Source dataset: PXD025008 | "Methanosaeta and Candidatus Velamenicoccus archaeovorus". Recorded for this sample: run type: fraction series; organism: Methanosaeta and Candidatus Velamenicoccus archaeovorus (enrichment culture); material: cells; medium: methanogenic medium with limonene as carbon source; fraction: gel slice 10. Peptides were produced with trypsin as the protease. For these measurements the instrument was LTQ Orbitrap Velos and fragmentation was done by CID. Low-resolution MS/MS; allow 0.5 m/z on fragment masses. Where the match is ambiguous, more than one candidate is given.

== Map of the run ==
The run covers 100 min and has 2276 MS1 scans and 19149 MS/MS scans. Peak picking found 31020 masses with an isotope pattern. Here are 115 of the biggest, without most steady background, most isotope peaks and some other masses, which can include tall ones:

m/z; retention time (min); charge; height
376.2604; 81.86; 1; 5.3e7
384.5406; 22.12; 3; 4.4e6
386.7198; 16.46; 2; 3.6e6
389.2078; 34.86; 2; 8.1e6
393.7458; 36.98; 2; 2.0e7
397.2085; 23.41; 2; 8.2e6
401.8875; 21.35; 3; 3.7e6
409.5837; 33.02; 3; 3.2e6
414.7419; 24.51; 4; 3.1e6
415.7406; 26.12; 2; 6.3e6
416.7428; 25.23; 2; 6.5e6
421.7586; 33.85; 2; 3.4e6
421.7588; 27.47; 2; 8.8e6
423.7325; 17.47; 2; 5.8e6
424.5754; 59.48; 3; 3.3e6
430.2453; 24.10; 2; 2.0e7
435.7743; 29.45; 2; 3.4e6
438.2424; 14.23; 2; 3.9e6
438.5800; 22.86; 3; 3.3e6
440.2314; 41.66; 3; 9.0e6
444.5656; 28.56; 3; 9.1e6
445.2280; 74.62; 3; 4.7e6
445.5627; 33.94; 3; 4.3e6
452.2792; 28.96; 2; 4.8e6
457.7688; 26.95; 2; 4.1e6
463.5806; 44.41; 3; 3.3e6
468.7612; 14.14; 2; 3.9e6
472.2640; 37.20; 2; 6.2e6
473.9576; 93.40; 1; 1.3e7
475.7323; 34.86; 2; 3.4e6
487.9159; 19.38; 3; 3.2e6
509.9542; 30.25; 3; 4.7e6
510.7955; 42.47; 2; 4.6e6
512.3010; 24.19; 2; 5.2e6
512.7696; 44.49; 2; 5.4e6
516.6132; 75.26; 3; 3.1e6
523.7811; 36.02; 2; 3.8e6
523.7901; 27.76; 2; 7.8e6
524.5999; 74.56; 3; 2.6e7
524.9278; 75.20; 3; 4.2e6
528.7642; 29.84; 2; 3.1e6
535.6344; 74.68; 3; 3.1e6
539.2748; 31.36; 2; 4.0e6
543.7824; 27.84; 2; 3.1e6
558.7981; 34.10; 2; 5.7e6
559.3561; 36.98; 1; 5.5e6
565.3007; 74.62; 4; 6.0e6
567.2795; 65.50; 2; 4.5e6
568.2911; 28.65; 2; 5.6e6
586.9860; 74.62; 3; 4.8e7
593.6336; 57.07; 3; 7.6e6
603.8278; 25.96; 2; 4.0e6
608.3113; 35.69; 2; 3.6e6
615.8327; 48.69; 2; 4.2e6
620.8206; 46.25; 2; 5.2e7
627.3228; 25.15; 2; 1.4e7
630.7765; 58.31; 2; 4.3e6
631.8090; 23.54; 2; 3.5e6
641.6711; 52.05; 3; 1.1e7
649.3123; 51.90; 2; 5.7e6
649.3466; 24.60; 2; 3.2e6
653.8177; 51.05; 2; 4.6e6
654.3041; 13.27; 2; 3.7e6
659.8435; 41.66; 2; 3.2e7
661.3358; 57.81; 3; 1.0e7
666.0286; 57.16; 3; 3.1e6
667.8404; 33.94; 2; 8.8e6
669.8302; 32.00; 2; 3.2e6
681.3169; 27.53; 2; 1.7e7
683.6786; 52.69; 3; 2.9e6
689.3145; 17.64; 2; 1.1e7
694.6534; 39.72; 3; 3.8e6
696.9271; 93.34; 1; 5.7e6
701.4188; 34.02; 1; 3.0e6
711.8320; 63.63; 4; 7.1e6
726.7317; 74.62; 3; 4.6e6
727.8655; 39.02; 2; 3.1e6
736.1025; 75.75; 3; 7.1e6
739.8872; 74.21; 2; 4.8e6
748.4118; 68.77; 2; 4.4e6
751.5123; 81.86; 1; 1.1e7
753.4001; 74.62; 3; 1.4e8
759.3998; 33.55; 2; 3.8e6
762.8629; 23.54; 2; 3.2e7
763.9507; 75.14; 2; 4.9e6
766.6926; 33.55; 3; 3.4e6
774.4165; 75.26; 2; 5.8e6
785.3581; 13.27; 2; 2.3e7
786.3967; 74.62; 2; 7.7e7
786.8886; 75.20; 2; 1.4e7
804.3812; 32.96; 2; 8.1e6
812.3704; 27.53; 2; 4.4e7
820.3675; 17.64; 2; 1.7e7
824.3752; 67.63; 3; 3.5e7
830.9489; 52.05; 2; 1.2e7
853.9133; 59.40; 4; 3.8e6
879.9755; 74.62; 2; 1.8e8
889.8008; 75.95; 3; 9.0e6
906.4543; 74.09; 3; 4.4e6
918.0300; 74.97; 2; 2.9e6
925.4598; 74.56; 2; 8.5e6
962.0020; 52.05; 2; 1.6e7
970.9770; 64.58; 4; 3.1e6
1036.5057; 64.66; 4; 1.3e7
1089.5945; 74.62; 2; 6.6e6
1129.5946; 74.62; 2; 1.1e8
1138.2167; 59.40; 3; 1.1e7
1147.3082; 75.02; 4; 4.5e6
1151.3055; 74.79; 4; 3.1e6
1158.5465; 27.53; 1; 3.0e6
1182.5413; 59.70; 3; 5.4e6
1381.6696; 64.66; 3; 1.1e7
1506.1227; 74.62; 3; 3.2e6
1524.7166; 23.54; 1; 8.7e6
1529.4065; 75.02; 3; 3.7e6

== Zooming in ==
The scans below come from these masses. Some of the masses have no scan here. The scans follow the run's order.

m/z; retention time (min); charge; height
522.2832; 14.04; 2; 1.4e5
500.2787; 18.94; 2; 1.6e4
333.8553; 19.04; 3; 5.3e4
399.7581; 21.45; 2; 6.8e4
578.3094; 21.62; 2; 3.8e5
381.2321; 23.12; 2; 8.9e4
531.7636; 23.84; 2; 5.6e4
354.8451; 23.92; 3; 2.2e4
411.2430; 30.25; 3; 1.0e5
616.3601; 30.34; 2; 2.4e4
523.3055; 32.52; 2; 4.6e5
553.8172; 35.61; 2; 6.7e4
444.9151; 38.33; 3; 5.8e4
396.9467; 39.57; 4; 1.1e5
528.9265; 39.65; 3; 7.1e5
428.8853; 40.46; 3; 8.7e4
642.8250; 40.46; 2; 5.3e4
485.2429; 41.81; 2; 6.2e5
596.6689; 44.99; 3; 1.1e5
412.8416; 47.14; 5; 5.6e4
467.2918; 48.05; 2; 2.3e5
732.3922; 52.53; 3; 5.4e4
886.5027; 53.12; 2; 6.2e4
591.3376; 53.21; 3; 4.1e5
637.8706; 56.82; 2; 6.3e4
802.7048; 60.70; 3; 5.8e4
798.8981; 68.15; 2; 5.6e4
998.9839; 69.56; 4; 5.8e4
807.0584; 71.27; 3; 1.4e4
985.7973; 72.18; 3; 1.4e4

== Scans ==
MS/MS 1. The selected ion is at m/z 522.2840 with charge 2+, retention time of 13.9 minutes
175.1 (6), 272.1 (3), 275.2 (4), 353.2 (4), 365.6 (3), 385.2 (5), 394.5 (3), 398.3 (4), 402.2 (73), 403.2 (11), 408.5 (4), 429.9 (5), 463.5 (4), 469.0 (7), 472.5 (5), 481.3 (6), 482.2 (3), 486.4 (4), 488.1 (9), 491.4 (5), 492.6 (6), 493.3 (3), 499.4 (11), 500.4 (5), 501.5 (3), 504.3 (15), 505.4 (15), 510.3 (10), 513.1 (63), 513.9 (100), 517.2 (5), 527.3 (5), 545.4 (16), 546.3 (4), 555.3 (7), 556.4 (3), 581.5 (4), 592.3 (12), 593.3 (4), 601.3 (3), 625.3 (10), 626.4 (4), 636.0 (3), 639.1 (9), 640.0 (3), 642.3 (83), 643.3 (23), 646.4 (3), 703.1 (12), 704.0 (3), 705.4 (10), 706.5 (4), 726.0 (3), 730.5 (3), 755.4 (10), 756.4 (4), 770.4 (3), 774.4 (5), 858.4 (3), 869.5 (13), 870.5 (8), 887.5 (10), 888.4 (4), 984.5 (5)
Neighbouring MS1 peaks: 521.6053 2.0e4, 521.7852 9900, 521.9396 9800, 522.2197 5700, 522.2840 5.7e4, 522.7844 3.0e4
Interpreted peaks: b5 at 642.3, y3 at 402.2, precursor-H2O^2 at 513.1, b5 M+1 at 643.3, b7 at 869.5, y3 M+1 at 403.2, a4 or y4-H2O at 499.4, y7 at 887.5, b5-NH3 at 625.3, b4-NH3 at 510.3, b6 at 755.4, y1 at 175.1, y3-NH3 at 385.2, b4 at 527.3, y4 at 517.2, y6 at 774.4, b3 at 398.3, y7 M+1 at 888.4, b5-NH3 M+1 at 626.4, y2-NH3 at 272.1, y5 at 646.4
Top hit: RLQEDINR - confident, 99%

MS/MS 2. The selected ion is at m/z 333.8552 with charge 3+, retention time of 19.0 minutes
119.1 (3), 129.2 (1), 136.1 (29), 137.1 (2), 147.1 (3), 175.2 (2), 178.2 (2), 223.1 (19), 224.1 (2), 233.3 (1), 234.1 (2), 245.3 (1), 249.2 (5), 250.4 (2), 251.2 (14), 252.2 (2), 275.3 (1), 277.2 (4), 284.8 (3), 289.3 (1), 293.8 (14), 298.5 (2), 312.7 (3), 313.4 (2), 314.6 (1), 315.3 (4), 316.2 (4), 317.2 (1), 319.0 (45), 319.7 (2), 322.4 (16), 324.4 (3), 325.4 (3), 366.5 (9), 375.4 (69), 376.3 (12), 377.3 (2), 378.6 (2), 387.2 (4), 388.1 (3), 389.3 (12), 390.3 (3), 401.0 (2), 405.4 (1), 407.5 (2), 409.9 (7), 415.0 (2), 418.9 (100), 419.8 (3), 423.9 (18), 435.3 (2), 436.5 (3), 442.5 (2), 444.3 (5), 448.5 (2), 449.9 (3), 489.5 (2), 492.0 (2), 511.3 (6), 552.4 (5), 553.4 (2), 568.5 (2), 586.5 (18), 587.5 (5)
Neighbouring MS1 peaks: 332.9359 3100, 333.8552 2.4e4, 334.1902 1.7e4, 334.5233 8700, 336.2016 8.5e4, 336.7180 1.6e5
Interpreted peaks: y7^2 at 418.9, y6^2 at 375.4, Imm-Y at 136.1, a2 at 223.1, y5 at 586.5, b2 at 251.2, y5^2 at 293.8, y3 at 376.3, y6-H2O^2 at 366.5, b4 at 511.3, y5 M+1 at 587.5, y1 at 147.1, b5^2 at 312.7, y4 at 489.5, y3 M+1 at 377.3
Top hit: YSYPLTKK - confident, 99%

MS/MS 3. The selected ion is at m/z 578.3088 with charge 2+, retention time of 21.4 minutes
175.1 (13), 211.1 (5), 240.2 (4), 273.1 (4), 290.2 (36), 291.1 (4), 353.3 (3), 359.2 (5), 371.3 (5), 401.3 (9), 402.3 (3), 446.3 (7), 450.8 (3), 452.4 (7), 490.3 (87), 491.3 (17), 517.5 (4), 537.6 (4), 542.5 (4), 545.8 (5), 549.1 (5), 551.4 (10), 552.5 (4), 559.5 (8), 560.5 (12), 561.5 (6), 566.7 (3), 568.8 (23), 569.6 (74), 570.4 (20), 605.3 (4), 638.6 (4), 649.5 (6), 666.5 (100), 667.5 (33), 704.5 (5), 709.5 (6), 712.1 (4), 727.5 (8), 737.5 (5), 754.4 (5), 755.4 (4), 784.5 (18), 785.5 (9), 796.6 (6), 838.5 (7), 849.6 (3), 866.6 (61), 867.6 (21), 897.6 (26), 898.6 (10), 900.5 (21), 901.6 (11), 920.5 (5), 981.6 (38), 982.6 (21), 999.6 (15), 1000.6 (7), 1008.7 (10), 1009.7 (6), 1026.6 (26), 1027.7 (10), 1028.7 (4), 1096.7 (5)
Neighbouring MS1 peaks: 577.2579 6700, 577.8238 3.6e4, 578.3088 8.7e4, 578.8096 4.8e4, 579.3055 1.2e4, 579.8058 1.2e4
Interpreted peaks: b6 at 666.5, y4 at 490.3, precursor-H2O^2 at 569.6, b8 at 866.6, b9 at 981.6, y2 at 290.2, b6 M+1 at 667.5, y8 at 900.5, b8 M+1 at 867.6, y4 M+1 at 491.3, y9 at 999.6, y1 at 175.1, y8 M+1 at 901.6, b5 at 551.4, y3-H2O at 401.3, y9 M+1 at 1000.6, a8 at 838.5, b4 at 452.4, a7 at 709.5, b6-NH3 at 649.5, y6 at 704.5, b7 at 737.5, a6 at 638.6, y5 at 605.3, b5 M+1 at 552.5, y2-NH3 at 273.1, b8-NH3 at 849.6, y8^2 at 450.8, b3 at 353.3
Top hit: RVPVVDAEDR - confident, 99%

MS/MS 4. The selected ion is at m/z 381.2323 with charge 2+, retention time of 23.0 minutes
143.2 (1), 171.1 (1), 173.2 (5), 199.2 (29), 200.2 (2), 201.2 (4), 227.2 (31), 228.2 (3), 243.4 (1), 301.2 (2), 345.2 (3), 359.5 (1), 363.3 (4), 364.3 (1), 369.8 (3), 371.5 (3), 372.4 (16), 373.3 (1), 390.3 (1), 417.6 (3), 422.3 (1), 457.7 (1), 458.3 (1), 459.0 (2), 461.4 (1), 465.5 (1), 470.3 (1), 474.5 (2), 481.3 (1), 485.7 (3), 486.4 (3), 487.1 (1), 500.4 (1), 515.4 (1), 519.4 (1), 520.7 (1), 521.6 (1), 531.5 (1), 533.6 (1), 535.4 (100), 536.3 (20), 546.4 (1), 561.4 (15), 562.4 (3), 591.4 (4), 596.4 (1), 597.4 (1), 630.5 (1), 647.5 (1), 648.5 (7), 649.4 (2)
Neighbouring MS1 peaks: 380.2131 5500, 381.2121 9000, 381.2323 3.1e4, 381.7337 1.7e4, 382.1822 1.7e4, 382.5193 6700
Interpreted peaks: y5 at 535.4, b2 at 227.2, a2 at 199.2, y5 M+1 at 536.3, y6 at 648.5, y3 at 301.2, y6 M+1 at 649.4
Top hit: ILYAPGK - tentative, 60%

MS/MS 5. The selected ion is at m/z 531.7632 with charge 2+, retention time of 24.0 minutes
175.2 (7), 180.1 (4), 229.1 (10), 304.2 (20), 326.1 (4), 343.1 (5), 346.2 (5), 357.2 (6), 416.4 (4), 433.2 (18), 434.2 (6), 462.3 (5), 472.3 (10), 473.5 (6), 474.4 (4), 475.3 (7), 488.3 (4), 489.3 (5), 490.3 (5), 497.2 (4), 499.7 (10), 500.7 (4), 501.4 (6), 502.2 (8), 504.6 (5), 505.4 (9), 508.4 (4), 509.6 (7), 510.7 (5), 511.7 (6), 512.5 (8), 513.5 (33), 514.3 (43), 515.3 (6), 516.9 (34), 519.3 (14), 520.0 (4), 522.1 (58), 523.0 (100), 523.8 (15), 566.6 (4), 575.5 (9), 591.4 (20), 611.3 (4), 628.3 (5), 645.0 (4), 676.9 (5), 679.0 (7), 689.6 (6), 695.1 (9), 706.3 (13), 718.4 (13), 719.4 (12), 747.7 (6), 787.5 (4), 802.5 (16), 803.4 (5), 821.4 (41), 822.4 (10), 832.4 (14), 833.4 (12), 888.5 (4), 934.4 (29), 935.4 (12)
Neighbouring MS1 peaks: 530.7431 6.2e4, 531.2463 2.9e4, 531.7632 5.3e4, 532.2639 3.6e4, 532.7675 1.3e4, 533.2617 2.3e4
Interpreted peaks: precursor-H2O^2 at 523.0, y6 at 821.4, y7 at 934.4, y4 at 591.4, y2 at 304.2, y5 at 706.3, y7 M+1 at 935.4, y6 M+1 at 822.4, b4 at 472.3, y1 at 175.2, b3 at 357.2, y3 at 490.3, b7 at 888.5
Top hit: KIDDTWER - confident, 98%

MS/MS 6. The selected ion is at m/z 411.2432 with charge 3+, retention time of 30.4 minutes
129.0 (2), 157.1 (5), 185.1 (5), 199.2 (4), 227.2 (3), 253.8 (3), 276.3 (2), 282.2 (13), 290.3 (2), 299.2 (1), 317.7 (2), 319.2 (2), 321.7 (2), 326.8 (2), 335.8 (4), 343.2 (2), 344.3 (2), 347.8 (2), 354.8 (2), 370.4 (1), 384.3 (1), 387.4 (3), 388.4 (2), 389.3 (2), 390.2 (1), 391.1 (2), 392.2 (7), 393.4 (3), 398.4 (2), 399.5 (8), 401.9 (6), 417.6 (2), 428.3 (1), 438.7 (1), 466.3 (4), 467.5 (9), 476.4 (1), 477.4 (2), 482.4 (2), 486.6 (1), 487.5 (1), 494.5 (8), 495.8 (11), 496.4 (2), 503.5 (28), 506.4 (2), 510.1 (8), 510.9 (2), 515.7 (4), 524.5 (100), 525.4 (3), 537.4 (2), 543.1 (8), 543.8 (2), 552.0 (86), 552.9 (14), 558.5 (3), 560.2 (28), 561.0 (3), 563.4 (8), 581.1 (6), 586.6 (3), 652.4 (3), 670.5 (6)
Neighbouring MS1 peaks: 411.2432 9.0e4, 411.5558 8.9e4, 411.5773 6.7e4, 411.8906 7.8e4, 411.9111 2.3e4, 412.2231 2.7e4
Interpreted peaks: y9^2 at 524.5, b3-NH3 at 282.2, y8^2 at 467.5, y10^2 at 581.1, a2 at 157.1, b2 at 185.1, y5 at 558.5
Top hit: ALNVYLGTRPK - fairly confident, 90%

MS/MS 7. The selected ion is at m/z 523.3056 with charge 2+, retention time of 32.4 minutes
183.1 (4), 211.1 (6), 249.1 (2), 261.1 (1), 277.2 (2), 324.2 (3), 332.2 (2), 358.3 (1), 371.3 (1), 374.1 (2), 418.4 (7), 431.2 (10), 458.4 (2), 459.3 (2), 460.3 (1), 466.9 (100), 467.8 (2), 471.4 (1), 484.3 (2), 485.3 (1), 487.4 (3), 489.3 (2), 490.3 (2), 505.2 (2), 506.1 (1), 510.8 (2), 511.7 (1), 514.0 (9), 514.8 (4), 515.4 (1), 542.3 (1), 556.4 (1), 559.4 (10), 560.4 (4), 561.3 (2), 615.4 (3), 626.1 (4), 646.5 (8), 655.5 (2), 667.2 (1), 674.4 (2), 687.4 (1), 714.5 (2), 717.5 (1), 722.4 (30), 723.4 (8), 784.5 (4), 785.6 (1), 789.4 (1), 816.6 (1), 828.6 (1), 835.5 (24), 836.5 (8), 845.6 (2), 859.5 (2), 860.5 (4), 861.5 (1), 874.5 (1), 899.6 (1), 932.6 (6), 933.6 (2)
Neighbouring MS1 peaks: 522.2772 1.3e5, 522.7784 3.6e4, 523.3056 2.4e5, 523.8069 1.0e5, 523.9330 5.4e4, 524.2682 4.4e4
Interpreted peaks: y8^2 at 466.9, y6 at 722.4, y7 at 835.5, y4 at 431.2, y5 at 559.4, y7 M+1 at 836.5, y6 M+1 at 723.4, y7^2 at 418.4, y8 at 932.6, b2 at 211.1, a2 at 183.1, y5 M+1 at 560.4, b3 at 324.2, b4 at 487.4, b5 at 615.4, y3 at 332.2, b6 at 714.5, y8 M+1 at 933.6
Top hit: LPIYQVNAK - confident, 99%

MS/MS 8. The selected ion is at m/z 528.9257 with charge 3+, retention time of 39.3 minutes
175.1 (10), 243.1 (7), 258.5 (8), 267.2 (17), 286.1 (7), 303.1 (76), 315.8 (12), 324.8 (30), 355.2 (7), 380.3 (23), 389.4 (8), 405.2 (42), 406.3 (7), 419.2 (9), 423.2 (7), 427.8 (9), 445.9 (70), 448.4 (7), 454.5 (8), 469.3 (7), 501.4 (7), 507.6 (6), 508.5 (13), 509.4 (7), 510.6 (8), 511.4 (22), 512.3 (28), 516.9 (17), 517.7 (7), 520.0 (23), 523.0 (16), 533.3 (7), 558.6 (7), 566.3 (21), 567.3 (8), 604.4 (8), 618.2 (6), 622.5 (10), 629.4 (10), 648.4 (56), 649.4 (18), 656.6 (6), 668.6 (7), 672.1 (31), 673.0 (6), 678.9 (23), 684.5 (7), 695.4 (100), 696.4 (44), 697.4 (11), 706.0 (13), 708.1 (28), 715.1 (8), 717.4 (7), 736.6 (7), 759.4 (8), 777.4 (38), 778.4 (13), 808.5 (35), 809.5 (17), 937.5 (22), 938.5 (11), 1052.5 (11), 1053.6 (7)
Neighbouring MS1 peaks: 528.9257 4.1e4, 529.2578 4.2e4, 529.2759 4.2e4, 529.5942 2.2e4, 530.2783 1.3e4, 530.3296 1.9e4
Interpreted peaks: b5 at 695.4, y7^2 at 445.9, y5 at 648.4, b5 M+1 at 696.4, y3 at 405.2, y6 at 777.4, b6 at 808.5, y5^2 at 324.8, y6-H2O^2 at 380.3, b7 at 937.5, b4 at 566.3, y5 M+1 at 649.4, b6 M+1 at 809.5, y4^2 at 267.2, precursor-H2O^3 at 523.0, b11^2 or y11-H2O^2 at 706.0, y6 M+1 at 778.4, b8 at 1052.5, b7 M+1 at 938.5, y1 at 175.1, b3 at 419.2, y11^2 at 715.1, y8^2 at 510.6, y6-H2O at 759.4, b4 M+1 at 567.3, y6^2 at 389.4, b7^2 at 469.3, y4 at 533.3, y3 M+1 at 406.3, y2-H2O at 286.1, y8-H2O^2 at 501.4, b8 M+1 at 1053.6
Top hit: RDFFEIEDKTER - confident, 99%

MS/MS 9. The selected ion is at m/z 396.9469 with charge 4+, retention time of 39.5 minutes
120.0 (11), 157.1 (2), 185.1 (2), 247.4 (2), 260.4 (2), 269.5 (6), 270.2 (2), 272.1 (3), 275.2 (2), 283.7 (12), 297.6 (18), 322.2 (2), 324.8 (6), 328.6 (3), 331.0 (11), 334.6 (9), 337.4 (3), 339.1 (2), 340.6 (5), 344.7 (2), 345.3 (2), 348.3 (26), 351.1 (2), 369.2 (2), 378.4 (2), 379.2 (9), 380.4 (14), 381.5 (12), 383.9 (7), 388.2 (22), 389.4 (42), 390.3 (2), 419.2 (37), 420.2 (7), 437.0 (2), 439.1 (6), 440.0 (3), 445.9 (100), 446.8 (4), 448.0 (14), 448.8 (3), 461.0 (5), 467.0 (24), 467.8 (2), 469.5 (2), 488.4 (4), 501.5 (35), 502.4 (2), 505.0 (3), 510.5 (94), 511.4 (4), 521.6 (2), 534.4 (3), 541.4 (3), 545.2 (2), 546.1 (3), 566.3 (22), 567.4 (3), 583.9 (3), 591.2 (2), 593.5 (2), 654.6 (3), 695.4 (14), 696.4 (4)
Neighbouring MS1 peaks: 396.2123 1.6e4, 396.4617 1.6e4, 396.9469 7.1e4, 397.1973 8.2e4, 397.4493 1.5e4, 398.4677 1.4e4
Same neutral mass as scan 8, in a different charge state and at about the same time. Recurring here: that scan's b3, b4, b5, y6^2, y7^2 and y8^2.
Interpreted peaks: y7^2 at 445.9, y8^2 at 510.5, y6^2 at 389.4, b3 at 419.2, y8-H2O^2 at 501.5, b5^2 at 348.3, b4 at 566.3, y3-NH3 at 388.2, y7^3 at 297.6, y6-H2O^2 at 380.4, b5 at 695.4, b4^2 at 283.7, Imm-F at 120.0, b3 M+1 at 420.2, b5 M+1 at 696.4, b4 M+1 at 567.4, b2 at 272.1, y9^2 at 583.9
Top hit: RDFFEIEDKTER - confident, 99%

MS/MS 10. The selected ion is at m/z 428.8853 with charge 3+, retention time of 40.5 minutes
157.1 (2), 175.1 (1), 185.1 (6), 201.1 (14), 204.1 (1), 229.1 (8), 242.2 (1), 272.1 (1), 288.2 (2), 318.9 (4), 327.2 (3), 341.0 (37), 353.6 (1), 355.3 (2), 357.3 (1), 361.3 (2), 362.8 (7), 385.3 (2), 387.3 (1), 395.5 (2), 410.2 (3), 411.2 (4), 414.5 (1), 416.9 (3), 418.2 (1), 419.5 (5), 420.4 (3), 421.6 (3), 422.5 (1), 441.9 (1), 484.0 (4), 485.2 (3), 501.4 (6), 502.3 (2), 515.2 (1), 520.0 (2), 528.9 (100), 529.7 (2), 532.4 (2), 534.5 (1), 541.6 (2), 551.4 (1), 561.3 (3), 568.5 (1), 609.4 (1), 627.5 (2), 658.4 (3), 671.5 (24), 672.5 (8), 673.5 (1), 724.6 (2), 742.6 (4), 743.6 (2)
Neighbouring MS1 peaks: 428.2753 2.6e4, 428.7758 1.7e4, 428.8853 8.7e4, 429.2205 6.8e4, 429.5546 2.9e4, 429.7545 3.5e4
Interpreted peaks: y10^2 at 528.9, a2 at 201.1, b2 at 229.1, b7^2 at 362.8, b9^2 at 484.0, y9^2 at 485.2, b6^2 at 327.2, y5 at 561.3
Top hit: DISSHLAELDGK - confident, 98%

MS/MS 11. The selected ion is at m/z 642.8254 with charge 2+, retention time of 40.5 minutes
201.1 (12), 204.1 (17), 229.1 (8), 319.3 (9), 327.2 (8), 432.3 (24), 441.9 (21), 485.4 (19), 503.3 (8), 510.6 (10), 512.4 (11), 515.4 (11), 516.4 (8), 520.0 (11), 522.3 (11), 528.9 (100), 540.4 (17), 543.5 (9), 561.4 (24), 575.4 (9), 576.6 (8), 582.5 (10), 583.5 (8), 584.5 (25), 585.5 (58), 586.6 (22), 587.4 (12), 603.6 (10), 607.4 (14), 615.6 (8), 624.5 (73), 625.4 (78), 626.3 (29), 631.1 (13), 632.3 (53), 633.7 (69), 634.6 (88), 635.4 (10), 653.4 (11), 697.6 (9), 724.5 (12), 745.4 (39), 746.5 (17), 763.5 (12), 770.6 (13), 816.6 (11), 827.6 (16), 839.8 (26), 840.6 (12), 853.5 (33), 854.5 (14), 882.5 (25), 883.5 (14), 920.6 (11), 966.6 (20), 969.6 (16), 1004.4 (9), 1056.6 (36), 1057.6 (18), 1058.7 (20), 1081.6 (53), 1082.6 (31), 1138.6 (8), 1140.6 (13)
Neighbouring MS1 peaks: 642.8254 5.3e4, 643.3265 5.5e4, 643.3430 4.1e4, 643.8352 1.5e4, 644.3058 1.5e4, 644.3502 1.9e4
The same neutral mass as scan 10, at another charge and at about the same time. The peaks in common include that scan's b2, y5, y9^2 and y10^2.
Interpreted peaks: y10^2 at 528.9, precursor-H2O^2 at 633.7, y11^2 at 585.5, y6 at 632.3, b10 at 1081.6, y7 at 745.4, y10 at 1056.6, b8 at 853.5, b10 M+1 at 1082.6, y8 at 882.5, y4 at 432.3, y5 at 561.4, y8^2 at 441.9, b9 at 966.6, y9^2 at 485.4, y10 M+1 at 1057.6, b5 at 540.4, y7 M+1 at 746.5, y2 at 204.1, y9 at 969.6, y8 M+1 at 883.5, b8 M+1 at 854.5, b7 at 724.5, b5-H2O at 522.3, b6 at 653.4, a5 at 512.4, y3 at 319.3, b2 at 229.1, y11-H2O^2 at 576.6, b11 at 1138.6
Top hit: DISSHLAELDGK - confident, 99%

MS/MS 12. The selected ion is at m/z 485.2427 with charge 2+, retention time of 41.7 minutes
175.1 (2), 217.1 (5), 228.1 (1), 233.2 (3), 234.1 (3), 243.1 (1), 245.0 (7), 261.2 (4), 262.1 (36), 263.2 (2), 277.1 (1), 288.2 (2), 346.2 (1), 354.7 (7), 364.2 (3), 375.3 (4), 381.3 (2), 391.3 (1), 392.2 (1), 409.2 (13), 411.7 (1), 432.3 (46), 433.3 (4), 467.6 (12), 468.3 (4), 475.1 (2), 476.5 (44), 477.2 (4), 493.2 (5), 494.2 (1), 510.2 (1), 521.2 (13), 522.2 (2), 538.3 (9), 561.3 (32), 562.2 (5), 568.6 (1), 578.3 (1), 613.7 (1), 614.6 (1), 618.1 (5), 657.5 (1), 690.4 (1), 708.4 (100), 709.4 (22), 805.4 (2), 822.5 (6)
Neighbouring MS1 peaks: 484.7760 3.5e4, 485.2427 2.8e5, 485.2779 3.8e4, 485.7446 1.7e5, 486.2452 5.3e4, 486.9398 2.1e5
Interpreted peaks: y6 at 708.4, y4 at 432.3, precursor-H2O^2 at 476.5, b2 at 262.1, y5 at 561.3, y6 M+1 at 709.4, b3 at 409.2, b4-NH3 at 521.2, b4 at 538.3, b2-NH3 at 245.0, y6^2 at 354.7, y7 at 822.5, y5 M+1 at 562.2, y4 M+1 at 433.3, y3 at 375.3, y2 at 288.2, b4-NH3 M+1 at 522.2
Top hit: FNFEGSLR - confident, 99%

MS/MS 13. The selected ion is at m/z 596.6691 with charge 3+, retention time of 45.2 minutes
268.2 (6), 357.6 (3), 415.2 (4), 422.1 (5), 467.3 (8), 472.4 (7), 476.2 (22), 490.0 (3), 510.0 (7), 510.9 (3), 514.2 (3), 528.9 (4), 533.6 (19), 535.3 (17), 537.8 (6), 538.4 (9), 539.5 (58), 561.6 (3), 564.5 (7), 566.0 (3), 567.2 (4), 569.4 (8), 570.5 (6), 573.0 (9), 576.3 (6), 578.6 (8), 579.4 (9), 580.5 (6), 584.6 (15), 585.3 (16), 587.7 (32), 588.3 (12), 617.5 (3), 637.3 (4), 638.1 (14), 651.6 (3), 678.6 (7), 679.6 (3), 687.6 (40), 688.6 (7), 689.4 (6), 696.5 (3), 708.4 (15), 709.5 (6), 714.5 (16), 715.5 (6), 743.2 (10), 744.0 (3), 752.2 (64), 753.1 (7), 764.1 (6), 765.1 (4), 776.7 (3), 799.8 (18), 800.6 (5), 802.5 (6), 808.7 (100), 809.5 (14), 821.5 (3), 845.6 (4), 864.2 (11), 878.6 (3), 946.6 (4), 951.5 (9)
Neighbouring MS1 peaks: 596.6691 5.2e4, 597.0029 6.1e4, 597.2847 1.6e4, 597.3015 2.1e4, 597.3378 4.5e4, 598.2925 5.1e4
Interpreted peaks: y14^2 at 808.7, y13^2 at 752.2, y14^3 at 539.5, y12^2 at 687.6, y6 at 714.5, y11^2 at 638.1, y15^3 at 573.0, y8^2 at 472.4, y10^2 at 564.5, y6 M+1 at 715.5, b3-H2O at 268.2, b10^2 at 537.8, b4 at 415.2, b8 at 845.6, b9 at 946.6, y5 at 617.5, b5 at 514.2
Top hit: ATLEVM(ox)LATKPTEVIR - confident, 99%

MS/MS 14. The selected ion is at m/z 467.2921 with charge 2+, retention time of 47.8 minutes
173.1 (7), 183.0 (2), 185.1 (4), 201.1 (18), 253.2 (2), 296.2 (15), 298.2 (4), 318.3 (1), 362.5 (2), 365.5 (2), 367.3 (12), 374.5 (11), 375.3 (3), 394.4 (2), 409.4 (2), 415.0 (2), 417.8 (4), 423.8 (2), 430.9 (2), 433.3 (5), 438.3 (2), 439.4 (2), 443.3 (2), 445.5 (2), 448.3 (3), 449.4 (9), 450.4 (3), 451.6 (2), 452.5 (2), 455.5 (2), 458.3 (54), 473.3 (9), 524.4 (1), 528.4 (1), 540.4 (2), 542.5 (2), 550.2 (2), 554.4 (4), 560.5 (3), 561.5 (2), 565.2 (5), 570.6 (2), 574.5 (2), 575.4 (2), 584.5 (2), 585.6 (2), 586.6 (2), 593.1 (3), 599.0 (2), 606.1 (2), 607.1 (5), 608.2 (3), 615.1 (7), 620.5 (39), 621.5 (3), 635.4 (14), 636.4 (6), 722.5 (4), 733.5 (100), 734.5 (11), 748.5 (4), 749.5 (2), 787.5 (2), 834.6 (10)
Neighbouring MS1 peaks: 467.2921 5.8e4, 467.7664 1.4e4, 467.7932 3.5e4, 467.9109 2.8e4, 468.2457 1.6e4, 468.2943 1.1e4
Interpreted peaks: y6 at 733.5, precursor-H2O^2 at 458.3, y5 at 620.5, b2 at 201.1, b3-H2O at 296.2, y6^2 at 367.3, y3 at 374.5, y6 M+1 at 734.5, y7 at 834.6, y4 at 473.3, a2 at 173.1, y7^2 at 417.8, b5 at 560.5, y5 M+1 at 621.5, y3 M+1 at 375.3, b4-H2O at 443.3, b5 M+1 at 561.5
Top hit: VTLFVNIK - confident, 99%

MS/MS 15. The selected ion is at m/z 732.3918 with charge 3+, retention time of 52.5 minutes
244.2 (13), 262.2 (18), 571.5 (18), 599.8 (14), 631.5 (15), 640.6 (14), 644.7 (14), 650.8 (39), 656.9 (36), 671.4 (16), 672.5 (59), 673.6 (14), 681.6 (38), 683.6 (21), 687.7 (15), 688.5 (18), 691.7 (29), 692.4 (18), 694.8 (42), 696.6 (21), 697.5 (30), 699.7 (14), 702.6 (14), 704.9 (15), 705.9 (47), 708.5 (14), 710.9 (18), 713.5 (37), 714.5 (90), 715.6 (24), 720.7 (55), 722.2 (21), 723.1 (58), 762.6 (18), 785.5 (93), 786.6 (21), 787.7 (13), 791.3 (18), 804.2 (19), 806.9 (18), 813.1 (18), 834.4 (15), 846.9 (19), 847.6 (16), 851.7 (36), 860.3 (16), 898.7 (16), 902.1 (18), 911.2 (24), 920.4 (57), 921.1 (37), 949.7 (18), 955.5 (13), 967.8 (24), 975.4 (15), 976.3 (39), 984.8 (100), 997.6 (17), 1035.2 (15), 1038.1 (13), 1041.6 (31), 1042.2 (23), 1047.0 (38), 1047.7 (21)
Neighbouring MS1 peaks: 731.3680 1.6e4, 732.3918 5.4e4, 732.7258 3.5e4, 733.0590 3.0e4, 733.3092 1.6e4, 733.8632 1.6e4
Interpreted peaks: y17^2 at 984.8, y7 at 785.5, y6 at 672.5, y16^2 or b16^2 at 920.4, b12^2 at 705.9, y18^3 at 694.8, y12^2 at 681.6, y17^3 at 656.9, y18^2 at 1041.6, y7 M+1 at 786.6, y15^2 at 846.9, y5 at 571.5, b13^2 at 762.6, b14^2 at 813.1, b8 at 997.6, y8 at 898.7, b7 at 834.4, y11^2 at 599.8, y6 M+1 at 673.6, y2 at 244.2, y9 at 955.5
Top hit: INQM(ox)TTEYKDGILTITIPK - confident, 99%

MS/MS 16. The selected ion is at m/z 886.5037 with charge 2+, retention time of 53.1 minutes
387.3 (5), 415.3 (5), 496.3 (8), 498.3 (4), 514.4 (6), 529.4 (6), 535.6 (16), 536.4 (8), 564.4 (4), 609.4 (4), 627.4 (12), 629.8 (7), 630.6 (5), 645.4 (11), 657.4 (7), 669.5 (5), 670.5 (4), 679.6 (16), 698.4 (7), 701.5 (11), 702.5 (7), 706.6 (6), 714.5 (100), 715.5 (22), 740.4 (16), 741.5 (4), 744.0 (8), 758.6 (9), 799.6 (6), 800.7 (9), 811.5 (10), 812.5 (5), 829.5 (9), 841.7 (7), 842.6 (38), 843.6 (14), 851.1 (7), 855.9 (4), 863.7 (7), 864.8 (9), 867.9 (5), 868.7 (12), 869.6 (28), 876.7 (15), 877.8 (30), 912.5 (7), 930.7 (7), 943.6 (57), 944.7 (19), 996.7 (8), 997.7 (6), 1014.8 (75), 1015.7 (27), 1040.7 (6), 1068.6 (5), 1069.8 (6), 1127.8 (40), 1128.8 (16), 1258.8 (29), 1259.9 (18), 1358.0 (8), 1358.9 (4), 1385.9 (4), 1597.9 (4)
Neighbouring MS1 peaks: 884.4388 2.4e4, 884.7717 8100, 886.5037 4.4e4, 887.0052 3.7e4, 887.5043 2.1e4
Compared with scan 13, the neutral mass is about 15.99 Da lighter. Recurring here: that scan's b4, b5, y6 and y10^2. Shifted by that mass, divided by the ion's charge: scan 13's b8 to 829.5, b9 to 930.7, y12^2 to 679.6, y13^2 to 744.0, y14^2 to 800.7.
Interpreted peaks: y6 at 714.5, y9 at 1014.8, y8 at 943.6, y10 at 1127.8, y7 at 842.6, precursor-H2O^2 at 877.8, y11 at 1258.8, y9 M+1 at 1015.7, y6 M+1 at 715.5, y8 M+1 at 944.7, y11 M+1 at 1259.9, b7-H2O at 740.4, y10 M+1 at 1128.8, y12^2 at 679.6, y7 M+1 at 843.6, b6-H2O at 627.4, b6 at 645.4, b8-H2O at 811.5, b8 at 829.5, y14^2 at 800.7, b7 at 758.6, y9-H2O at 996.7, y13^2 at 744.0, b5-H2O at 496.3, y12 at 1358.0, y15^2 at 851.1, b9 at 930.7, b9-H2O at 912.5, b15^2 at 799.6, b10-H2O at 1040.7, b5 at 514.4, b4 at 415.3, b8-H2O M+1 at 812.5, y12 M+1 at 1358.9, y10^2 at 564.4, b13 at 1385.9, y4-H2O at 498.3, b15 at 1597.9
Top hit: ATLEVMLATKPTEVIR - confident, 99%

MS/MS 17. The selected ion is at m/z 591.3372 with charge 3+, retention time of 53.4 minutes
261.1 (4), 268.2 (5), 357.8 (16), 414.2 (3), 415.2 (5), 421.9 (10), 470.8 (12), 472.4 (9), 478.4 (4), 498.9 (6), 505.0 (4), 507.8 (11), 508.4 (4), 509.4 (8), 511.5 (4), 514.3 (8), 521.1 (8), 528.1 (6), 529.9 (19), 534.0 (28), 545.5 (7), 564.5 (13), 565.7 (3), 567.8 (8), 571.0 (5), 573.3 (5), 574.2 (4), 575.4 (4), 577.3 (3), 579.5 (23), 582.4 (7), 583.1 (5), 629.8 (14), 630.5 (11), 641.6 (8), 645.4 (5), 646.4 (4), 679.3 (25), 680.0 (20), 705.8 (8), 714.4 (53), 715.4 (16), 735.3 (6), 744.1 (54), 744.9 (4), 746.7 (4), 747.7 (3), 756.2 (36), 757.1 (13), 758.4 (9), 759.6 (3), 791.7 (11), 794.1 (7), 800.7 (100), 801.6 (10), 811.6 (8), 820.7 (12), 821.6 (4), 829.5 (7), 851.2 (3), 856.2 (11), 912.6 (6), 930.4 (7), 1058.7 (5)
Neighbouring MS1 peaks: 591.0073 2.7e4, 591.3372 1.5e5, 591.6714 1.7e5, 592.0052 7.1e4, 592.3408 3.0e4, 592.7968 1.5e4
The same neutral mass as scan 16, at another charge and at about the same time. Shared peaks include scan 16's b8, b9, y6, y10^2, y12^2, y13^2, y14^2 and y15^2.
Interpreted peaks: y14^2 at 800.7, y13^2 at 744.1, y6 at 714.4, y14^3 at 534.0, y12^2 at 679.3, b10^2 at 529.9, y6 M+1 at 715.4, y6^2 at 357.8, y11^2 at 629.8, y10^2 at 564.5, y9^2 at 507.8, y7^2 at 421.9, b7 at 758.4, y8^2 at 472.4, b5 at 514.3, b8 at 829.5, b9 at 930.4, b6 at 645.4, b10 at 1058.7, b3-H2O at 268.2, y15^2 at 851.2, b7 M+1 at 759.6
Top hit: ATLEVMLATKPTEVIR - confident, 99%

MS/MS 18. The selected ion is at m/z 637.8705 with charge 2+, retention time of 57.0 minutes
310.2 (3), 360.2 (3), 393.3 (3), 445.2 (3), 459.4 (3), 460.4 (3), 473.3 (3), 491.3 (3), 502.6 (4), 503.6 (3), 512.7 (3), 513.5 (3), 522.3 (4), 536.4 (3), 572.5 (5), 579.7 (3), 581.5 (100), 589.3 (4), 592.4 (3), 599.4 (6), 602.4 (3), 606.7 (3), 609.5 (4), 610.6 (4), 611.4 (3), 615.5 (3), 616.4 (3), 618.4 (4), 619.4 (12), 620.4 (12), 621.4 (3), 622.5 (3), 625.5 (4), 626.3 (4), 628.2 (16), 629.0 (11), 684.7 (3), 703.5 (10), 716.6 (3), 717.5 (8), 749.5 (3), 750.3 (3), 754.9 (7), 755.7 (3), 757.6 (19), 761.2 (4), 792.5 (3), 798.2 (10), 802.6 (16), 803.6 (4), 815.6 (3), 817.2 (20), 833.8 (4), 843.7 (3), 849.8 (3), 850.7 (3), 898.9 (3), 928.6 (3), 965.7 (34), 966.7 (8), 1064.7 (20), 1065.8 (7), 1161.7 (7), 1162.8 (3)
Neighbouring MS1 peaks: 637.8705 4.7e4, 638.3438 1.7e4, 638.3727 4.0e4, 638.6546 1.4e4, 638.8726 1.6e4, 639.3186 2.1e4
Interpreted peaks: y10^2 at 581.5, y8 at 965.7, y9 at 1064.7, y7 at 802.6, y6 at 703.5, y8 M+1 at 966.7, y9 M+1 at 1065.8, y10 at 1161.7, y7 M+1 at 803.6, b8 at 928.6, b7 at 815.6, b3 at 310.2, y10 M+1 at 1162.8, y4 at 460.4, b4 at 473.3
Top hit: IPVYVNELLSK - confident, 99%

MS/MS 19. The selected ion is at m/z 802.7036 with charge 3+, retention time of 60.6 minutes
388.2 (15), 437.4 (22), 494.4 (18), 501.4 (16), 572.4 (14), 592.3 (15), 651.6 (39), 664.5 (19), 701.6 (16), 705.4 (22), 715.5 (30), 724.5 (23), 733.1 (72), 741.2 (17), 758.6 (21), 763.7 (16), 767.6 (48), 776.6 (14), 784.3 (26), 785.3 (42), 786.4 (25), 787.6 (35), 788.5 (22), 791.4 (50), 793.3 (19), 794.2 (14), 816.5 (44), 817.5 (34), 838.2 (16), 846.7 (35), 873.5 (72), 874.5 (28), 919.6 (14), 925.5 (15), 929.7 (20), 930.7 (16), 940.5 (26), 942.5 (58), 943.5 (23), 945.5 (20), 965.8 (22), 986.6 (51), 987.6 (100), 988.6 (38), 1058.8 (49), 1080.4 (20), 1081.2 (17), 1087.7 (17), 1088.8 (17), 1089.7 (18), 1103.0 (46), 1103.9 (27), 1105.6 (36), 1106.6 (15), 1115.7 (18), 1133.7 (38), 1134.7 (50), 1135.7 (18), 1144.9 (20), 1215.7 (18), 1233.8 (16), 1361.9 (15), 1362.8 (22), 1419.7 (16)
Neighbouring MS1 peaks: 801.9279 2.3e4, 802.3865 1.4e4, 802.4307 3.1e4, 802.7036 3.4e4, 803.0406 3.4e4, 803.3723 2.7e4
Interpreted peaks: y9 at 987.6, y12^2 at 733.1, y8 at 873.5, b9 at 942.5, b18^2 at 1058.8, b13^2 at 767.6, y11^2 at 651.6, y9 M+1 at 988.6, b10 at 1105.6, y15^2 at 846.7, b6 at 715.5, y8 M+1 at 874.5, b9 M+1 at 943.5, b17^2 at 965.8, y6 at 705.4, y8^2 at 437.4, y9^2 at 494.4, y10 at 1115.7, b12-H2O^2 at 701.6, b12 at 1419.7, a5 at 501.4, b10 M+1 at 1106.6, b9-NH3 at 925.5, y7 at 776.6
Top hit: TQNQGWAGVYWQNPANNWGSK - confident, 99%

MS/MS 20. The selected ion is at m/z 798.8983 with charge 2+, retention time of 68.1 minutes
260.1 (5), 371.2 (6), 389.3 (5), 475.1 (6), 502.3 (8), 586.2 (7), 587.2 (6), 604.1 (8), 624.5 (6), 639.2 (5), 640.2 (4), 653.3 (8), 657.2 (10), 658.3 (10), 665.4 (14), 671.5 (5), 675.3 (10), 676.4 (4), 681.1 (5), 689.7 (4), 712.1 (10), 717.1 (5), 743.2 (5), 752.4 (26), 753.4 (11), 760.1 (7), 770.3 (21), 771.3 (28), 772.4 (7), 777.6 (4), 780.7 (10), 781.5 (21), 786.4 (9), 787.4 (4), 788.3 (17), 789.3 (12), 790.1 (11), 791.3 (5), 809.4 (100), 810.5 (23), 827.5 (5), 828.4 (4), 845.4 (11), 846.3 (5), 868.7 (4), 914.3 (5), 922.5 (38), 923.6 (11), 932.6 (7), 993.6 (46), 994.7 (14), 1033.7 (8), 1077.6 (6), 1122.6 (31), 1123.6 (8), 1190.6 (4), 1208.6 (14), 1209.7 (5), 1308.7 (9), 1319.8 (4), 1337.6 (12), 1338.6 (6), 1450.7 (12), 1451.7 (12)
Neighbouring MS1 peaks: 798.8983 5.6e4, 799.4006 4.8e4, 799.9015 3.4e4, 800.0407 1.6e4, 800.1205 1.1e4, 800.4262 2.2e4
Interpreted peaks: y7 at 809.4, y9 at 993.6, y8 at 922.5, y10 at 1122.6, b7-NH3 at 771.3, y6 at 752.4, y7 M+1 at 810.5, b7-H2O at 770.3, b7 at 788.3, b11 at 1208.6, y5 at 665.4, y9 M+1 at 994.7, b13 at 1450.7, b12 at 1337.6, b13 M+1 at 1451.7, y8 M+1 at 923.6, y6 M+1 at 753.4, b8 at 845.4, b6 at 675.3, b6-NH3 at 658.3, b6-H2O at 657.2, y12^2 at 712.1, y11 at 1308.7, y10 M+1 at 1123.6, y4 at 502.3, b5 at 604.1, b7-NH3 M+1 at 772.4, b9 at 932.6, b5-H2O at 586.2, b10-H2O at 1077.6, y3-H2O at 371.2, b12 M+1 at 1338.6, b4 at 475.1, b11 M+1 at 1209.7, b8-H2O at 827.5, b9-H2O at 914.3, b8 M+1 at 846.3, y2 at 260.1, y3 at 389.3, b6 M+1 at 676.4, b11-H2O at 1190.6
Top hit: SSNWEALGSYLEIK - confident, 99%

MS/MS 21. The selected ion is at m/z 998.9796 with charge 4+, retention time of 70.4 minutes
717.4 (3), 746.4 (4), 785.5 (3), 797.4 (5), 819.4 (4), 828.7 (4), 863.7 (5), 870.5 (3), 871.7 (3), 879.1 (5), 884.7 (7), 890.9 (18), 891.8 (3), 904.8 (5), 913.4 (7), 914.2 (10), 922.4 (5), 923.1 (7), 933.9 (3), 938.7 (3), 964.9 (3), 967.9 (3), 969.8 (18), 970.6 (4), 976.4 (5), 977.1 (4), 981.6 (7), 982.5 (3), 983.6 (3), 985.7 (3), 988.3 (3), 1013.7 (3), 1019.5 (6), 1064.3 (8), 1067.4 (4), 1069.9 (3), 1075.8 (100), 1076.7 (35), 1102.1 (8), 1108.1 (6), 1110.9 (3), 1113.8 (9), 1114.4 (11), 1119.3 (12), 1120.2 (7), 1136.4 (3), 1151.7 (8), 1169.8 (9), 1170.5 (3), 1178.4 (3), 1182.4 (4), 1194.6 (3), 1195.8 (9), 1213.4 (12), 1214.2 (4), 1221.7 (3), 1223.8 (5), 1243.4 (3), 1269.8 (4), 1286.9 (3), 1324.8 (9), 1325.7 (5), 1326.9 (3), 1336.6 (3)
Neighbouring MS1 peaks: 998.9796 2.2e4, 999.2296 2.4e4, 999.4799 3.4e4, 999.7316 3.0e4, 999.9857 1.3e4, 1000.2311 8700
Interpreted peaks: y18^2 at 1075.8, y16^2 at 969.8, y19^2 at 1119.3, y21^2 at 1213.4, y20^2 at 1169.8, y29^3 at 1113.8, b11 at 1324.8, b10 at 1195.8, b11 M+1 at 1325.7
Top hit: SYYQILGLEKEPFSTSPDPDFFYQSQEHQAALTR - fairly confident, 90%

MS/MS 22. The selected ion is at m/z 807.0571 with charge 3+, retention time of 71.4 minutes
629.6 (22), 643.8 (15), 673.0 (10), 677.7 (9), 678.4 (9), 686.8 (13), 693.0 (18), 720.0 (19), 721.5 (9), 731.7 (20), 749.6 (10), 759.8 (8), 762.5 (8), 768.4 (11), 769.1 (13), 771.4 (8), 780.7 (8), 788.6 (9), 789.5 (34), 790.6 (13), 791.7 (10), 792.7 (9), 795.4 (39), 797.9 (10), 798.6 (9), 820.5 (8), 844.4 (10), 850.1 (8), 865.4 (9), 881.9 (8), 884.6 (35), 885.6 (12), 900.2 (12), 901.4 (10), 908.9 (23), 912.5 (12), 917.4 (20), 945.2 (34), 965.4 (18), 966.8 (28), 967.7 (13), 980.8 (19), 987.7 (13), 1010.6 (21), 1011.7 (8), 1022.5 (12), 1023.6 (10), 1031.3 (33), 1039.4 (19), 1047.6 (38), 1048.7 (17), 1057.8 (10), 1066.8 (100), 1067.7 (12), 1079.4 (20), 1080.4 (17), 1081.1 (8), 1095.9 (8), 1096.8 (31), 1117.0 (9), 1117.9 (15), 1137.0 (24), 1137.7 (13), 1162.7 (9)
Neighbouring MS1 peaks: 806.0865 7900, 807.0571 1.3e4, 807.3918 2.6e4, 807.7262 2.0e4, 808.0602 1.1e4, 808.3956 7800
Interpreted peaks: y18^2 at 1066.8, y7 or b10 at 1047.6, y6 at 884.6, y15^2 at 945.2, y17^2 at 1031.3, y16^2 at 980.8, b17^2 at 987.7, y6 M+1 at 885.6, b14^2 at 768.4, y13^2 at 844.4, y5 at 721.5, b11 at 1162.7, b15^2 at 850.1
Top hit: WTATASDADKDPLYYQFWLK - confident, 99%

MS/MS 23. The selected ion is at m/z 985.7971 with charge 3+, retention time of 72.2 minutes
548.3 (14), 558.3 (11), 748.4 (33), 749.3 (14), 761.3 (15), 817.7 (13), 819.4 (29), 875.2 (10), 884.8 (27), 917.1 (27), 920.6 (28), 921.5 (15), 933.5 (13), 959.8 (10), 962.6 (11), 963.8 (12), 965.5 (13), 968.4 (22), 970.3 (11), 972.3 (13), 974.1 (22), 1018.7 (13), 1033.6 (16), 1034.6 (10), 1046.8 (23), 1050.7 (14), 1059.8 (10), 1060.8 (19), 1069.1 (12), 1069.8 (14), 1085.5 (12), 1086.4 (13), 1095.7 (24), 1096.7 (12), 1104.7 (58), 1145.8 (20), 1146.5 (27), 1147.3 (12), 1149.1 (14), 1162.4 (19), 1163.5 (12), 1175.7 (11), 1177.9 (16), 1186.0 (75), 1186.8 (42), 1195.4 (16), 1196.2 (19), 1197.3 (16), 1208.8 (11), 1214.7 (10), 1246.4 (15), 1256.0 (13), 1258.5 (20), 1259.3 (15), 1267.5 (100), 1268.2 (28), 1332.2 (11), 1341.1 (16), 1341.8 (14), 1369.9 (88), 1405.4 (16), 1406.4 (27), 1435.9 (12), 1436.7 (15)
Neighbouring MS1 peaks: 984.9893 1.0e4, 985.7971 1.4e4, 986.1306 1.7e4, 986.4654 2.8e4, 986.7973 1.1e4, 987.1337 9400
Interpreted peaks: y22^2 at 1267.5, y21^2 at 1186.0, b19^2 at 1104.7, y7 at 748.4, y8 at 819.4, y9 at 920.6, y19^2 at 1046.8, b25^2 at 1405.4, y10 at 1033.6, y23^2 at 1341.1, y9 M+1 at 921.5, y14^2 at 761.3, y5 at 548.3, b17^2 at 1018.7, y15^2 at 817.7, b18^2 at 1069.1, a5 at 558.3, y16^2 at 875.2, y10 M+1 at 1034.6
Top hit: FAGFYYDLDDDIKTEELTATVTEGNK - confident, 99%

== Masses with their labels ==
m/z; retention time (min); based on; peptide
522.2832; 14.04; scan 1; RLQEDINR
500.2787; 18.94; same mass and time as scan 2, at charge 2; YSYPLTKK
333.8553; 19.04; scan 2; YSYPLTKK
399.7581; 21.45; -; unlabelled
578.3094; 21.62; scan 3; RVPVVDAEDR
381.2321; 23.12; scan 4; ILYAPGK (uncertain)
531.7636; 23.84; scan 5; KIDDTWER
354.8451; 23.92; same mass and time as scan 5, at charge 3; KIDDTWER
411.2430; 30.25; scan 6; ALNVYLGTRPK
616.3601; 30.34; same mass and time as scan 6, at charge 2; ALNVYLGTRPK
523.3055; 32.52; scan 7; LPIYQVNAK
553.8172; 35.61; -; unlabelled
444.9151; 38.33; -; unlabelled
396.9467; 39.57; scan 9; RDFFEIEDKTER
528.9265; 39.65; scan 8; RDFFEIEDKTER
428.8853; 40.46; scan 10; DISSHLAELDGK
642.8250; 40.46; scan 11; DISSHLAELDGK
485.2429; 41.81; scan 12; FNFEGSLR
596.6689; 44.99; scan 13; ATLEVM(ox)LATKPTEVIR
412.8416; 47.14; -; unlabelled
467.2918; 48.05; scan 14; VTLFVNIK
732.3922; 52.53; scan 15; INQM(ox)TTEYKDGILTITIPK
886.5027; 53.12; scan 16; ATLEVMLATKPTEVIR
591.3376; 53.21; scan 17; ATLEVMLATKPTEVIR
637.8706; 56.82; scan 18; IPVYVNELLSK
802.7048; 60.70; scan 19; TQNQGWAGVYWQNPANNWGSK
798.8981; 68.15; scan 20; SSNWEALGSYLEIK
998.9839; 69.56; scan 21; SYYQILGLEKEPFSTSPDPDFFYQSQEHQAALTR
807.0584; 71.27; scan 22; WTATASDADKDPLYYQFWLK
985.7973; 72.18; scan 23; FAGFYYDLDDDIKTEELTATVTEGNK